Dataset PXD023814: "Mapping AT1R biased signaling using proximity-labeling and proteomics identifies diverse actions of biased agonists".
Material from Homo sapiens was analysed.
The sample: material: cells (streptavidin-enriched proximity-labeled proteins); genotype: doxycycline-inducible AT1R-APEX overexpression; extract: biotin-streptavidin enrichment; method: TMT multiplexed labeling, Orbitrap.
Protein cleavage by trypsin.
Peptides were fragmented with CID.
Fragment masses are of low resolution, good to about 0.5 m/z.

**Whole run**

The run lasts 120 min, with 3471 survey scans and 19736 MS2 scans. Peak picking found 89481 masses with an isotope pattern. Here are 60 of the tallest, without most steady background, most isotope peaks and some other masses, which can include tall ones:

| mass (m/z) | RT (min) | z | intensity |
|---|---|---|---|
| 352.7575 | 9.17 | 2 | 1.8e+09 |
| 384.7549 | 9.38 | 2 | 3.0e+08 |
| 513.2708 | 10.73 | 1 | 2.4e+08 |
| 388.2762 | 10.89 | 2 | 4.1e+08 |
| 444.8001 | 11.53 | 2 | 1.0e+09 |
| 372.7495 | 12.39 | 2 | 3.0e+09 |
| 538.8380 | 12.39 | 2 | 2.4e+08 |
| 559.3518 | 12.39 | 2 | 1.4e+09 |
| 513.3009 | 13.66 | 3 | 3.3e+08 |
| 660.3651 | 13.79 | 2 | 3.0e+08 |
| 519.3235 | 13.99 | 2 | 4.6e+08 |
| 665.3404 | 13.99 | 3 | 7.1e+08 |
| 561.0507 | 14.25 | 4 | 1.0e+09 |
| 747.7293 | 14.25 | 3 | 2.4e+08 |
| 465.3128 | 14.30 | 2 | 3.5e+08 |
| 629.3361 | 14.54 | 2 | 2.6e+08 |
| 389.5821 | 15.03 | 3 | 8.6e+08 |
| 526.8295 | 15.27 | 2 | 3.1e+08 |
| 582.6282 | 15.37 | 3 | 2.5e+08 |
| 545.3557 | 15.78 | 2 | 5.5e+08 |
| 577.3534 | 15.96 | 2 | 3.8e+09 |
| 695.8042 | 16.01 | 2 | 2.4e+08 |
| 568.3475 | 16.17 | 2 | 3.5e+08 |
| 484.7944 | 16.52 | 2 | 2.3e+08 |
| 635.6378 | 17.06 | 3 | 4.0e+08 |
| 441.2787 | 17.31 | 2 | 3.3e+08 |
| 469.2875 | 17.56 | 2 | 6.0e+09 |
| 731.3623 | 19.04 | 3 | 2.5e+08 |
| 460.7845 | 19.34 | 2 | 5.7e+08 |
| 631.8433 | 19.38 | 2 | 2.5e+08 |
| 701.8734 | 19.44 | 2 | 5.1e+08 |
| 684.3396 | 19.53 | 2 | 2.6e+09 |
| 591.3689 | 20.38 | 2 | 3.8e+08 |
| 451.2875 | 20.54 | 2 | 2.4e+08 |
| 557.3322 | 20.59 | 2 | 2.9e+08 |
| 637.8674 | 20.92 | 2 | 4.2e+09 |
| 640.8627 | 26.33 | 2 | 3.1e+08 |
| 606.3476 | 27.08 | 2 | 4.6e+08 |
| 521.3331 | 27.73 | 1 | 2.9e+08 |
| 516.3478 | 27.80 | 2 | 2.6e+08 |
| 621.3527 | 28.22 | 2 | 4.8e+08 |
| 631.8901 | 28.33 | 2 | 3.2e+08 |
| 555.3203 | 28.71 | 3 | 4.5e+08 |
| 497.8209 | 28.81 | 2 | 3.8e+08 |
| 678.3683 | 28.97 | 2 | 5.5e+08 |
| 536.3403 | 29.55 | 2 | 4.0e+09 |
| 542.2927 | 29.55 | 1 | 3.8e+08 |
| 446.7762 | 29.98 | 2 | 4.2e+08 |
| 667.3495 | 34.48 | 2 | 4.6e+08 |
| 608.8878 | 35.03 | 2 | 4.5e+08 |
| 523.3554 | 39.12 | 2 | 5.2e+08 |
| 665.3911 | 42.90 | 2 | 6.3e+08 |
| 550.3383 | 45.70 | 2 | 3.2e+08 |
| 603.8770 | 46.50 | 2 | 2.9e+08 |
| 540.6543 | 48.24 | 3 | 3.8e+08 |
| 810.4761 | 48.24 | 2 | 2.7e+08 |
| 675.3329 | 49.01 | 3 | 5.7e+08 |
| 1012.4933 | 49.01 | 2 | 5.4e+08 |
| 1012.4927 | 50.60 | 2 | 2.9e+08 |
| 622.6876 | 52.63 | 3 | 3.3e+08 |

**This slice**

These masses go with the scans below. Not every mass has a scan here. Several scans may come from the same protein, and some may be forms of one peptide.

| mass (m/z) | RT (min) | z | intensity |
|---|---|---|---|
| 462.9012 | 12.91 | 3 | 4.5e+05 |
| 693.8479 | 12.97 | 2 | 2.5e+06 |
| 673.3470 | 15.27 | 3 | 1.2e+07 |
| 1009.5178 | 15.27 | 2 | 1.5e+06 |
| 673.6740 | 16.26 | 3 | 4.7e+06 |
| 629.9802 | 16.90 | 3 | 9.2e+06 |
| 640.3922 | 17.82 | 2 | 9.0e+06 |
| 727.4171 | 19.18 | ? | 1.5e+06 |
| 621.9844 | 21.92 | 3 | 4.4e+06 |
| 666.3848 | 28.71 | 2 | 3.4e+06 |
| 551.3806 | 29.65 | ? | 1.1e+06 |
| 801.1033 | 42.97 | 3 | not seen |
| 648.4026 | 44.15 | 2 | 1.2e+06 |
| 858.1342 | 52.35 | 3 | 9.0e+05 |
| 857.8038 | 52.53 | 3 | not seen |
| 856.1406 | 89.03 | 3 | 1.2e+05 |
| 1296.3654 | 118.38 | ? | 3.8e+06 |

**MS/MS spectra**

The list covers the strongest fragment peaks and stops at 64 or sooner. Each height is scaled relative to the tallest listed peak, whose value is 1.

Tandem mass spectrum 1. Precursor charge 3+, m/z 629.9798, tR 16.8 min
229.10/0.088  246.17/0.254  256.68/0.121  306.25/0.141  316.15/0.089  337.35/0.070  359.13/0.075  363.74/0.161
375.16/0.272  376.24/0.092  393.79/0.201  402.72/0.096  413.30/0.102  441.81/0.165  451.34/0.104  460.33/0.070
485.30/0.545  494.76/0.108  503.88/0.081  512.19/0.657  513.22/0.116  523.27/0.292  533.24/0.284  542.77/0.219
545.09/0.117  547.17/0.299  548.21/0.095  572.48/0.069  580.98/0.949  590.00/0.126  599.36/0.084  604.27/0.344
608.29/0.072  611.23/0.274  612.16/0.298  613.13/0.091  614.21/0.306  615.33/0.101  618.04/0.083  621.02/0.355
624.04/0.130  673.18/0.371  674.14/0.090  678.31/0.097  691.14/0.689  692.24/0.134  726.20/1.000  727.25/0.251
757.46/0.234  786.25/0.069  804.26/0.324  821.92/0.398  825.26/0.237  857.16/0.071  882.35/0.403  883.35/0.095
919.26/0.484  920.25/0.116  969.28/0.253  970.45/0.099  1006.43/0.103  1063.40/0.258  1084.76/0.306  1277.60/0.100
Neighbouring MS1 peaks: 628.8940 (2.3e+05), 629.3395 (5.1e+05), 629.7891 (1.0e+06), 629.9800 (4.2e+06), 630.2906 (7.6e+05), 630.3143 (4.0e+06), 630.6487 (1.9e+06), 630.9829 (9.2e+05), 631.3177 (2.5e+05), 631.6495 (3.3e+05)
Fragment matches: 246.17 y2 +AR; 375.16 y3 +E; 512.19 y4 +H; 256.68 y4²⁺; 611.23 y5 +V; 306.25 y5²⁺; 726.20 y6 +D; 363.74 y6²⁺; 825.26 y7 +V; 413.30 y7²⁺; 882.35 y8 +G; 441.81 y8²⁺; 969.28 y9 +S; 485.30 y9²⁺; 542.77 y10²⁺ +D; 599.36 y11²⁺ +L; 678.31 y13²⁺ +AS; 533.24 b3 +[TMT6plex]-STD; 604.27 b4 +A; 691.14 b5 +S; 804.26 b6 +L; 919.26 b7 +D; 460.33 b7²⁺; 1006.43 b8 +S; 503.88 b8²⁺; 1063.40 b9 +G; 1277.60 b11 +VD; 757.46 b13²⁺ +VH; 821.92 b14²⁺ +E; 857.16 b15²⁺ +A; 229.10 y2-NH3; 673.18 b5-H2O; 494.76 b8-H2O²⁺; 523.27 b9-H2O²⁺; 624.04 precursor-H2O³⁺; 376.24 y3 M+1; 513.22 y4 M+1; 674.14 b5-H2O M+1; 692.24 b5 M+1; 727.25 y6 M+1; 883.35 y8 M+1; 920.25 b7 M+1; 970.45 y9 M+1
Interpretation: [TMT6plex]-STDASLDSGVDVHEAR
Posterior probability: 99%

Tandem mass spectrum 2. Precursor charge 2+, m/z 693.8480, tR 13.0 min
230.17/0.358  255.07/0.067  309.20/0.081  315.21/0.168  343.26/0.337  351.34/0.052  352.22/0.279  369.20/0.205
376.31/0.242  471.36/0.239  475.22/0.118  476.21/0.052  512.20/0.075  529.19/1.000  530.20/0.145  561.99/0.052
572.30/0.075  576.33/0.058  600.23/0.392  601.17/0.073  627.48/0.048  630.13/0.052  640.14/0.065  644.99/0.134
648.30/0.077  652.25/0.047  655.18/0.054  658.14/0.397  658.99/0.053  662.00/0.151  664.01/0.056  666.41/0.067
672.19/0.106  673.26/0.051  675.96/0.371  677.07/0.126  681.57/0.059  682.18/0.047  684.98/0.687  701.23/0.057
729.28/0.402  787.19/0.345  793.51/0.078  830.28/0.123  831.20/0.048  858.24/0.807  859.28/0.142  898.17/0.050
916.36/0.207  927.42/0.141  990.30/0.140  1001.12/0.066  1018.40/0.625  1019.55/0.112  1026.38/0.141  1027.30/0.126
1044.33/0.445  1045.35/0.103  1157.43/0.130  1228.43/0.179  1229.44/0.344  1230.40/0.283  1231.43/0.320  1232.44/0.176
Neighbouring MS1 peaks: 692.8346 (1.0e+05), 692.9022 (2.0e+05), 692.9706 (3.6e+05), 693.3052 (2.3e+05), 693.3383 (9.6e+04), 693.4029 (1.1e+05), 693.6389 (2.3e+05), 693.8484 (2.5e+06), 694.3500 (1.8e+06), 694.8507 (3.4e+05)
Fragment matches: 369.20 y3 +PPR; 529.19 y4 +C[Carbamidomethyl]; 658.14 y5 +E; 787.19 y6 +E; 916.36 y7 +E; 1044.33 y8 +Q; 343.26 b1 +[TMT6plex]-I; 471.36 b2 +Q; 600.23 b3 +E; 729.28 b4 +E; 858.24 b5 +E; 1018.40 b6 +C[Carbamidomethyl]; 255.07 y2-NH3; 352.22 y3-NH3; 512.20 y4-NH3; 640.14 y5-H2O; 898.17 y7-H2O; 1026.38 y8-H2O; 315.21 a1; 572.30 a3; 701.23 a4; 830.28 a5; 990.30 a6; 684.98 precursor-H2O²⁺; 530.20 y4 M+1; 601.17 b3 M+1; 658.99 y5 M+1; 859.28 b5 M+1; 1019.55 b6 M+1; 1045.35 y8 M+1
Interpretation: [TMT6plex]-IQEEEC[Carbamidomethyl]PPR
Posterior probability: 99%

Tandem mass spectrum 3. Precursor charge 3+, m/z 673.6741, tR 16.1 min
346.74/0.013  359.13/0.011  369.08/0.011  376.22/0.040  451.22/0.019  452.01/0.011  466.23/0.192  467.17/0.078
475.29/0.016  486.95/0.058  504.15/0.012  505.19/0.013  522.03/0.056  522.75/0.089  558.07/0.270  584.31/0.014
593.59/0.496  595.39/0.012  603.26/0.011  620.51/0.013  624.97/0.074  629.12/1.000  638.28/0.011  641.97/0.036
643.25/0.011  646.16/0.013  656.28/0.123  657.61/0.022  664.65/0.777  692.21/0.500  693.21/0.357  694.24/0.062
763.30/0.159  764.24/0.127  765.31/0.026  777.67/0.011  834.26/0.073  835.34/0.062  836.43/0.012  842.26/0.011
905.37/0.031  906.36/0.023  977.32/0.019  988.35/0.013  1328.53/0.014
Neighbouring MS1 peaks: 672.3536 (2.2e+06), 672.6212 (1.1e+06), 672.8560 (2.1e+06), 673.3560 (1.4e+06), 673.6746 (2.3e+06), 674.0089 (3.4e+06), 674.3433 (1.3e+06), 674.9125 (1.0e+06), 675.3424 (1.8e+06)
Fragment matches: 466.23 y4; 692.21 y6 +PE; 763.30 y7 +A; 834.26 y8 +A; 905.37 y9 +A; 522.75 b10²⁺; 558.07 b11²⁺ +A; 593.59 b12²⁺ +A; 629.12 b13²⁺ +A; 664.65 b14²⁺ +A; 467.17 y4 M+1; 906.36 y9 M+1
Interpretation: [TMT6plex]-GDN[Deamidated]QAGGAAAAAAAPEPPPR
Posterior probability: 60%
Competing matches: [TMT6plex]-GDNQ[Deamidated]AGGAAAAAAAPEPPPR (20%)
These differ only in where the modification sits.

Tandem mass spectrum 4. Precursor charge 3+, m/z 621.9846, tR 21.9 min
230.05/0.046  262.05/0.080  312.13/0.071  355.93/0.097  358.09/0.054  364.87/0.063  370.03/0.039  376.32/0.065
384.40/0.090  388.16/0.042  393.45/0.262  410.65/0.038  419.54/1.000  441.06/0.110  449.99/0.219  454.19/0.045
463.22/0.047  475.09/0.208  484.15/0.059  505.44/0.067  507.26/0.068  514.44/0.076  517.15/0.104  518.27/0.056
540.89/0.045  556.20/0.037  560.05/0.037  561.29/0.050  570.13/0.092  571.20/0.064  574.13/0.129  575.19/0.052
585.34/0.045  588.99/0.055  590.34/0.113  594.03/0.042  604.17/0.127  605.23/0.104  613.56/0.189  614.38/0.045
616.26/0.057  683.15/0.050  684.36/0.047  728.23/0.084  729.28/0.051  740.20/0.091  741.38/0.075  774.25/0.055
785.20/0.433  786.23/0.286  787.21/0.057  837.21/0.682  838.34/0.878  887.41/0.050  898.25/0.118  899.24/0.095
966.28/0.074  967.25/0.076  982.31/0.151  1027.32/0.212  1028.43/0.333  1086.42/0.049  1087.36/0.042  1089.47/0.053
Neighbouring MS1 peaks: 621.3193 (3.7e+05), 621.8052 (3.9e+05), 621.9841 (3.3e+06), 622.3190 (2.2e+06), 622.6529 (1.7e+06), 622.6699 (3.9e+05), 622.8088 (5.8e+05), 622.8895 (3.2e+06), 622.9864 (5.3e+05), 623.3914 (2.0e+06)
Fragment matches: 312.13 y2 +HR; 441.06 y3 +E; 570.13 y4 +E; 683.15 y5 +L; 740.20 y6 +G; 837.21 y7 +P; 419.54 y7²⁺; 966.28 y8 +E; 774.25 y15²⁺; 388.16 b2 +[TMT6plex]-SA; 517.15 b3 +E; 574.13 b4 +G; 728.23 b6 +PG; 785.20 b7 +G; 898.25 b8 +L; 1027.32 b9 +E; 556.20 b4-H2O; 449.99 y13³⁺ or b8²⁺; 475.09 y8-NH3²⁺ or y8-H2O²⁺; 575.19 b4 M+1; 729.28 b6 M+1; 786.23 b7 M+1
Interpretation: [TMT6plex]-SAEGPGGLEPGLEEHR
Posterior probability: 99%

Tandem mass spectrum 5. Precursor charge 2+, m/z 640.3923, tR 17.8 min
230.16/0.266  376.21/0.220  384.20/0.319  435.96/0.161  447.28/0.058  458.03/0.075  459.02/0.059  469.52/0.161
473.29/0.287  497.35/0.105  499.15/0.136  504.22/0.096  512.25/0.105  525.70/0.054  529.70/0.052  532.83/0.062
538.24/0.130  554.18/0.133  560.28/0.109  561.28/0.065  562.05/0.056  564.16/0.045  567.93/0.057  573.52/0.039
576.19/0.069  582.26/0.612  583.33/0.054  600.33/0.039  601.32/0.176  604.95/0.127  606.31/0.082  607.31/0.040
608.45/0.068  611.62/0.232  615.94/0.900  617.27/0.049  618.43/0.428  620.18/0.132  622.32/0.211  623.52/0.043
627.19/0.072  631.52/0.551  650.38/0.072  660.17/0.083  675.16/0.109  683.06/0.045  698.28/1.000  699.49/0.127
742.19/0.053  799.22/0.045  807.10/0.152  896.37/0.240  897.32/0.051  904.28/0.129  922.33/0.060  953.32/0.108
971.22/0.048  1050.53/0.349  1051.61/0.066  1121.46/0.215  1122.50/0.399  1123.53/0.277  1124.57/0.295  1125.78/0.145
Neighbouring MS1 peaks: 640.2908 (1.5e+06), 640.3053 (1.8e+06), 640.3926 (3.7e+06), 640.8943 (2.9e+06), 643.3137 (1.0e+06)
Fragment matches: 376.21 y1 +K[TMT6plex]; 447.28 y2 +A; 504.22 y3 +G; 601.32 y4 +P; 698.28 y5 +P; 896.37 y7 +PT; 384.20 b2 +[TMT6plex]-PG; 582.26 b4 +PT; 631.52 precursor-H2O²⁺; 897.32 y7 M+1
Interpretation: [TMT6plex]-PGPTPPGAK[TMT6plex]
Posterior probability: 99%

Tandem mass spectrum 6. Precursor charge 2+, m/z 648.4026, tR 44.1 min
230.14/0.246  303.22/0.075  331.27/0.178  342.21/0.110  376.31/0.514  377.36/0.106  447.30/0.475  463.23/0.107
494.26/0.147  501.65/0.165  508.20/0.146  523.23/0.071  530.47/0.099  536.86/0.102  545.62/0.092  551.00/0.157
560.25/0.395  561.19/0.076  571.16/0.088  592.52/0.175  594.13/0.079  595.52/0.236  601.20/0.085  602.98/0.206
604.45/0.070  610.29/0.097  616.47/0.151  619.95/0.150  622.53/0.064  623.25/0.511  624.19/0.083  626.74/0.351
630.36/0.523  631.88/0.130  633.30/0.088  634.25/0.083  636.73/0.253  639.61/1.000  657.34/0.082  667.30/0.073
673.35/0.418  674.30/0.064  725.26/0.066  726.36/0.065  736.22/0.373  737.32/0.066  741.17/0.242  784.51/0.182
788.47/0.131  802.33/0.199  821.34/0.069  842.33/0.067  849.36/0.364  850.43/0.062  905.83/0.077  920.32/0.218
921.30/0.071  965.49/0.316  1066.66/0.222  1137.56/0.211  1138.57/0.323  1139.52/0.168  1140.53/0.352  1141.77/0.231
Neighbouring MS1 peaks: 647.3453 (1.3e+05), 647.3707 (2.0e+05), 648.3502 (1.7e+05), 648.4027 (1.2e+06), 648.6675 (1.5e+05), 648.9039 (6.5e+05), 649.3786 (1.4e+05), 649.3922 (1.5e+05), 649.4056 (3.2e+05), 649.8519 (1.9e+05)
Fragment matches: 376.31 y1 +K[TMT6plex]; 560.25 y3 +AL; 673.35 y4 +L; 802.33 y5 +E; 965.49 y6 +Y; 331.27 b1 +[TMT6plex]-T; 494.26 b2 +Y; 623.25 b3 +E; 736.22 b4 +L; 920.32 b6 +AL; 303.22 a1; 639.61 precursor-H2O²⁺; 377.36 y1 M+1; 561.19 y3 M+1; 624.19 b3 M+1; 674.30 y4 M+1; 737.32 b4 M+1; 921.30 b6 M+1
Interpretation: [TMT6plex]-TYELALK[TMT6plex]
Posterior probability: 65%
Competing matches: [TMT6plex]-TYELLAK[TMT6plex] (30%)
These differ by one swap of neighbours.

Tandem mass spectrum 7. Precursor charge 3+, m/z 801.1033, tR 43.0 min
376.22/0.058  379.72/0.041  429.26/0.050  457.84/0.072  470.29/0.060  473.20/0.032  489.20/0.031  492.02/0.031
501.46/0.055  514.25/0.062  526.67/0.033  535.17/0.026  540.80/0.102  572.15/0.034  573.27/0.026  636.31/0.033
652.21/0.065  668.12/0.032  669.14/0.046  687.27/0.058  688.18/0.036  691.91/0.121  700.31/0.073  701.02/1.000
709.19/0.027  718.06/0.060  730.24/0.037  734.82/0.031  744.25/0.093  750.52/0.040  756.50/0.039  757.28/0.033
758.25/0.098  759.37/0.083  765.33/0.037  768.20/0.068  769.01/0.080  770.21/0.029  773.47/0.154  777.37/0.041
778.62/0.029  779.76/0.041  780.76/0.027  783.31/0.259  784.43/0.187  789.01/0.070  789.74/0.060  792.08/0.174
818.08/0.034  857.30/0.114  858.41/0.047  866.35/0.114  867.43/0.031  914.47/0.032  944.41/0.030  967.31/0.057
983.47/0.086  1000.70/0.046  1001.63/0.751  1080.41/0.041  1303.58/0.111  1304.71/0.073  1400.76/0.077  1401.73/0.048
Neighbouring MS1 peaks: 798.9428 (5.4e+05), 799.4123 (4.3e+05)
Fragment matches: 470.29 y4; 668.12 y6 +PT; 866.35 y8 +PT; 967.31 y9 +T; 1303.58 y13; 652.21 y13²⁺; 1400.76 y14 +P; 701.02 y14²⁺; 744.25 y15²⁺ +S; 687.27 b5; 758.25 b6 +A; 857.30 b7 +V; 914.47 b8 +G; 1001.63 b9 +S; 691.91 y14-H2O²⁺; 983.47 b9-H2O; 858.41 b7 M+1; 1304.71 y13 M+1; 1401.73 y14 M+1
Interpretation: [TMT6plex]-GSLAEAVGSPPPAATPTPTPPTR
Posterior probability: 99%

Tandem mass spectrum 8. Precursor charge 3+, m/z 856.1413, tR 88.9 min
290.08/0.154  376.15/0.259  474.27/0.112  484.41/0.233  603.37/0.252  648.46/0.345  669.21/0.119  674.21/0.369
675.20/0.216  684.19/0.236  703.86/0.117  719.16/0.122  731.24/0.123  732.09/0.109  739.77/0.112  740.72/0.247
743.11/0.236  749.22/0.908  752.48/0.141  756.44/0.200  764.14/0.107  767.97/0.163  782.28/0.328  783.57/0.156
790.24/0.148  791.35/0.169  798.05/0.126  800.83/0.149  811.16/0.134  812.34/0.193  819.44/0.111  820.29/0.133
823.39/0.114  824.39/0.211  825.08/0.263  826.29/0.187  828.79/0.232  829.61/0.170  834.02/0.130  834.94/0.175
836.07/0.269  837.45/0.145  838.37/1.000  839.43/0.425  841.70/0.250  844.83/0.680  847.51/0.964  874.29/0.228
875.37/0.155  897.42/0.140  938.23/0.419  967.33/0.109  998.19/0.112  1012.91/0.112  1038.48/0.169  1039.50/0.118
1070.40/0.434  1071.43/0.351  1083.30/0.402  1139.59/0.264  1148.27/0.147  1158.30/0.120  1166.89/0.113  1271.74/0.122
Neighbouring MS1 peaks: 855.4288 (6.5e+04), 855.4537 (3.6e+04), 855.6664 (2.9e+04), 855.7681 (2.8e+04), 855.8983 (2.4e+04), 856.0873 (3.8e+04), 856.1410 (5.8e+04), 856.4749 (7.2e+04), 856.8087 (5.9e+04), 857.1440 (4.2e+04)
Fragment matches: 290.08 y2 +DR; 474.27 y4 +AL; 674.21 y6 +AE; 874.29 y8 +TV; 1070.40 y10 +PV; 836.07 y16²⁺; 669.21 b4; 782.28 b5 +I; 1038.48 b8 +NAA; 648.46 b10²⁺ +QE; 749.22 b12²⁺ +NS; 897.42 b15²⁺ +PVT; 739.77 b12-H2O²⁺; 938.23 b16-H2O²⁺; 875.37 y8 M+1; 1039.50 b8 M+1; 1071.43 y10 M+1
Interpretation: [TMT6plex]-VINIINAAQENSPVTVAEALDR
Posterior probability: 99%

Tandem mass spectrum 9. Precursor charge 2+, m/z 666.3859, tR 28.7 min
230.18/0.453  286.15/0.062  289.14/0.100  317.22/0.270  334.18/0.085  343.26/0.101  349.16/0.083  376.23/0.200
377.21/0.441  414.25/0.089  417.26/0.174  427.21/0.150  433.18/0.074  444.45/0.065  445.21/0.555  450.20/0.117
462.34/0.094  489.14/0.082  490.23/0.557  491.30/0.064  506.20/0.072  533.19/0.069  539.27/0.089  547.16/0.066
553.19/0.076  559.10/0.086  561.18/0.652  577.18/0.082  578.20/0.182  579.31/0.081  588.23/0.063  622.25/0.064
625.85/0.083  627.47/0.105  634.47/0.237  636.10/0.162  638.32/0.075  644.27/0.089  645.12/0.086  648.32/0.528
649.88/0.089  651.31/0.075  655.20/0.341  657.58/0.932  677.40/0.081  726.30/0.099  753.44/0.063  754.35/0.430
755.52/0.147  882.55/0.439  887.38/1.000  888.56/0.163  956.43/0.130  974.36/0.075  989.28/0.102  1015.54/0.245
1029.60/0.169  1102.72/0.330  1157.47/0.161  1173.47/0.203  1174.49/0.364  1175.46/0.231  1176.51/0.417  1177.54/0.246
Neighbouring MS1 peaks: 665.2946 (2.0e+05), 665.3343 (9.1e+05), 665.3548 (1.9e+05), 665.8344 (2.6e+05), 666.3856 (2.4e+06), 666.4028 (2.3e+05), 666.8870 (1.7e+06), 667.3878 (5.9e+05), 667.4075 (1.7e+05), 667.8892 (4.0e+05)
Fragment matches: 450.20 y3 +FQR; 578.20 y4 +Q; 677.40 y5 +V; 887.38 y7 +PL; 444.45 y7²⁺; 1015.54 y8 +Q; 317.22 b1 +[TMT6plex]-S; 445.21 b2 +Q; 655.20 b4 +PL; 754.35 b5 +V; 882.55 b6 +Q; 1029.60 b7 +F; 1157.47 b8 +Q; 286.15 y2-NH3; 433.18 y3-NH3; 427.21 b2-H2O; 638.32 b4-NH3; 289.14 a1; 417.26 a2; 657.58 precursor-H2O²⁺; 579.31 y4 M+1; 755.52 b5 M+1; 888.56 y7 M+1
Interpretation: [TMT6plex]-SQPLVQFQR
Posterior probability: 99%

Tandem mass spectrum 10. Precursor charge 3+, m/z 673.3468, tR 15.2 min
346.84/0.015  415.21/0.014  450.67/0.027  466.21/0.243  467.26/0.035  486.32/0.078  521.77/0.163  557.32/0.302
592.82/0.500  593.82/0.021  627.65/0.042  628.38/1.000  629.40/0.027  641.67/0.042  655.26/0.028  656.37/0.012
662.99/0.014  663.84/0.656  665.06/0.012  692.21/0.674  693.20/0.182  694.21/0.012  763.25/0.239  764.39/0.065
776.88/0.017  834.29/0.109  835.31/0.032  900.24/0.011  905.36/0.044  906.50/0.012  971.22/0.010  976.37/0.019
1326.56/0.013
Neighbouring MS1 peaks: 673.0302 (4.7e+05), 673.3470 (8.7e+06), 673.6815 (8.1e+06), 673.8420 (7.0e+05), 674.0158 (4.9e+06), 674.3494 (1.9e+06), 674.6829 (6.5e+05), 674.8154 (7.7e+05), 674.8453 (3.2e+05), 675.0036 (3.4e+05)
Fragment matches: 466.21 y4; 692.21 y6 +PE; 763.25 y7 +A; 834.29 y8 +A; 905.36 y9 +A; 976.37 y10 +A; 450.67 b8²⁺; 486.32 b9²⁺ +A; 521.77 b10²⁺ +A; 557.32 b11²⁺ +A; 592.82 b12²⁺ +A; 628.38 b13²⁺ +A; 1326.56 b14 +A; 663.84 b14²⁺; 467.26 y4 M+1; 693.20 y6 M+1; 764.39 y7 M+1; 835.31 y8 M+1; 906.50 y9 M+1
Interpretation: [TMT6plex]-GDNQAGGAAAAAAAPEPPPR
Posterior probability: 90%

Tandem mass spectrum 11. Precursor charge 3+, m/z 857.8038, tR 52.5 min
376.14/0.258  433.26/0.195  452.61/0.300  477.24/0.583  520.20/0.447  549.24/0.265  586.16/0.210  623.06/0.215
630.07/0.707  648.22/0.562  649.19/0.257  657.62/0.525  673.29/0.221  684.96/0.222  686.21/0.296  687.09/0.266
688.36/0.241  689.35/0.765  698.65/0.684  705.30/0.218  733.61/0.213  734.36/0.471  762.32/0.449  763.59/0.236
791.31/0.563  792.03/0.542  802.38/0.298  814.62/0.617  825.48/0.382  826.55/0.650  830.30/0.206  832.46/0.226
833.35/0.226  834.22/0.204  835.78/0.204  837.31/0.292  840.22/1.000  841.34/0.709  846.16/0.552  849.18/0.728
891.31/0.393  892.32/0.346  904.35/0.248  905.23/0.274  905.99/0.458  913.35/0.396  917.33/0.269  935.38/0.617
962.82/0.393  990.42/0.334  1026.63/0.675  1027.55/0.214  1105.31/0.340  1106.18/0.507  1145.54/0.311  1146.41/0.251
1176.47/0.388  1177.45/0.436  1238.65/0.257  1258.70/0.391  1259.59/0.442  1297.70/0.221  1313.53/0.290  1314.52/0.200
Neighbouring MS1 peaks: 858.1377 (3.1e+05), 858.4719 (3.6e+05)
Fragment matches: 376.14 y1 +K[TMT6plex]; 433.26 y2 +G; 520.20 y3 +S; 762.32 y5 +NQ; 891.31 y6 +E; 990.42 y7 +V; 1105.31 y8 +D; 1176.47 y9 +A; 1313.53 y10 +H; 657.62 y10²⁺; 623.06 y15³⁺; 549.24 b3 +[TMT6plex]-GYV; 705.30 b5 +VG; 904.35 b7 +QA; 1145.54 b9 +LQ; 1258.70 b10 +L; 630.07 b10²⁺; 698.65 b11²⁺ +H; 734.36 b12²⁺ +A; 791.31 b13²⁺ +D; 905.99 b15²⁺ +VE; 1026.63 b17²⁺ +NQ; 648.22 y4 or b4; 962.82 y16²⁺ or b16²⁺; 1146.41 b9 M+1; 1314.52 y10 M+1
Interpretation: [TMT6plex]-GYVVGQALQLHADVENQSGK[TMT6plex]
Posterior probability: 99%

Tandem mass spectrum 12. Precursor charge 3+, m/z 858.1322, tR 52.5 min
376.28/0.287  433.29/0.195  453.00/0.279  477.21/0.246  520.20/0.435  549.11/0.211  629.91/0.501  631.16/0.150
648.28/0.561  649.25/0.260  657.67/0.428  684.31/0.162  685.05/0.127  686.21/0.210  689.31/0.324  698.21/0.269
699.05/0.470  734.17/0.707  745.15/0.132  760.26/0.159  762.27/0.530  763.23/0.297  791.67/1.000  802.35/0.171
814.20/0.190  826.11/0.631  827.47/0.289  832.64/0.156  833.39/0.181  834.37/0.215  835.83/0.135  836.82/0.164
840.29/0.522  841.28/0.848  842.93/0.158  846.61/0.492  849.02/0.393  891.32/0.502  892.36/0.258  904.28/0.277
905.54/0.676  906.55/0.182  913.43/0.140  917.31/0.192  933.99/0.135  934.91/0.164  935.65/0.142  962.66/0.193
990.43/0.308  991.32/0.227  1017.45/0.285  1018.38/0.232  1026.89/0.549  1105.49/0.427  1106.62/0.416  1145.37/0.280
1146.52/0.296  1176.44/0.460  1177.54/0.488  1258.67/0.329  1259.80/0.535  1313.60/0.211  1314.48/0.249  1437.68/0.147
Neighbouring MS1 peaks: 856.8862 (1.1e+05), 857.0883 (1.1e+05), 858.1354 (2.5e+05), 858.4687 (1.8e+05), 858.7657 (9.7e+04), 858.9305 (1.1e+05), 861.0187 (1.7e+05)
Fragment matches: 376.28 y1 +K[TMT6plex]; 433.29 y2 +G; 520.20 y3 +S; 762.27 y5 +NQ; 891.32 y6 +E; 990.43 y7 +V; 1105.49 y8 +D; 1176.44 y9 +A; 1313.60 y10 +H; 657.67 y10²⁺; 834.37 y13²⁺ +LQL; 933.99 y15²⁺ +QA; 549.11 b3 +[TMT6plex]-GYV; 833.39 b6 +VGQ; 904.28 b7 +A; 1017.45 b8 +L; 1258.67 b10 +QL; 629.91 b10²⁺; 698.21 b11²⁺ +H; 734.17 b12²⁺ +A; 791.67 b13²⁺ +D; 841.28 b14²⁺ +V; 905.54 b15²⁺ +E; 1026.89 b17²⁺ +NQ; 689.31 b11-H2O²⁺; 648.28 y4 or b4; 962.66 y16²⁺ or b16²⁺; 763.23 y5 M+1; 892.36 y6 M+1; 991.32 y7 M+1; 1018.38 b8 M+1
Interpretation: [TMT6plex]-GYVVGQALQLHADVENQSGK[TMT6plex] selected as M+1
Posterior probability: 30%
Competing matches: [TMT6plex]-GYVVGQALQLHADVENQ[Deamidated]SGK[TMT6plex] (20%); [TMT6plex]-GYVVGQ[Deamidated]ALQLHADVENQSGK[TMT6plex] (10%); [TMT6plex]-GYVVGQALQLHADVEN[Deamidated]QSGK[TMT6plex] (10%)

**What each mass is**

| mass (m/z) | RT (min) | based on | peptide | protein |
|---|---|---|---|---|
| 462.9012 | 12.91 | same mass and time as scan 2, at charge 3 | [TMT6plex]-IQEEEC[Carbamidomethyl]PPR | NDFIP2 |
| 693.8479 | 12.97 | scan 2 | [TMT6plex]-IQEEEC[Carbamidomethyl]PPR | NDFIP2 |
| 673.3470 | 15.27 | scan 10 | [TMT6plex]-GDNQAGGAAAAAAAPEPPPR | IRS4 |
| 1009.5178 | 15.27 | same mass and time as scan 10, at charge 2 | [TMT6plex]-GDNQAGGAAAAAAAPEPPPR | IRS4 |
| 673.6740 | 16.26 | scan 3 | [TMT6plex]-GDN[Deamidated]QAGGAAAAAAAPEPPPR (uncertain) | IRS4, if the peptide is right |
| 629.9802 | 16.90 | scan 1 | [TMT6plex]-STDASLDSGVDVHEAR | FAM171A2 |
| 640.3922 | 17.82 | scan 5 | [TMT6plex]-PGPTPPGAK[TMT6plex] | EPN1 |
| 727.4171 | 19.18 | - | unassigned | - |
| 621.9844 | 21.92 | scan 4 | [TMT6plex]-SAEGPGGLEPGLEEHR | FAM171A2 |
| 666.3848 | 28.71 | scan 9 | [TMT6plex]-SQPLVQFQR | FAM171A2 |
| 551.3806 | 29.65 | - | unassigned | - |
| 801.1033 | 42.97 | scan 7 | [TMT6plex]-GSLAEAVGSPPPAATPTPTPPTR | EPN1 |
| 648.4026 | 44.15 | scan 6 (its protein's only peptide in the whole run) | [TMT6plex]-TYELALK[TMT6plex] (uncertain) | CACNA1E (or a close relative), if the peptide is right (rests on one peptide) |
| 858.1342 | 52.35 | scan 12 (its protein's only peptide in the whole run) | [TMT6plex]-GYVVGQALQLHADVENQSGK[TMT6plex] selected as M+1 (only a guess) | ARRDC1, if the peptide is right (rests on one peptide) |
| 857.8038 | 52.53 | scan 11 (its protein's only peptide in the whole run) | [TMT6plex]-GYVVGQALQLHADVENQSGK[TMT6plex] | ARRDC1 (rests on one peptide) |
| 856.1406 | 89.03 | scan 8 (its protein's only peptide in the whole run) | [TMT6plex]-VINIINAAQENSPVTVAEALDR | PDE8B (rests on one peptide) |
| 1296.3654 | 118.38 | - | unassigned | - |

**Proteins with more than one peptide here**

- Scans 1, 4 and 9: 3 peptides of Protein FAM171A2 (FAM171A2, A8MVW0). These scans cover residues 150-158, 446-461 and 681-696 of its 826 residues.
- Scans 5 and 7: 2 peptides of Epsin-1 (EPN1, Q9Y6I3). These scans cover residues 446-468 and 491-499 of its 576 residues.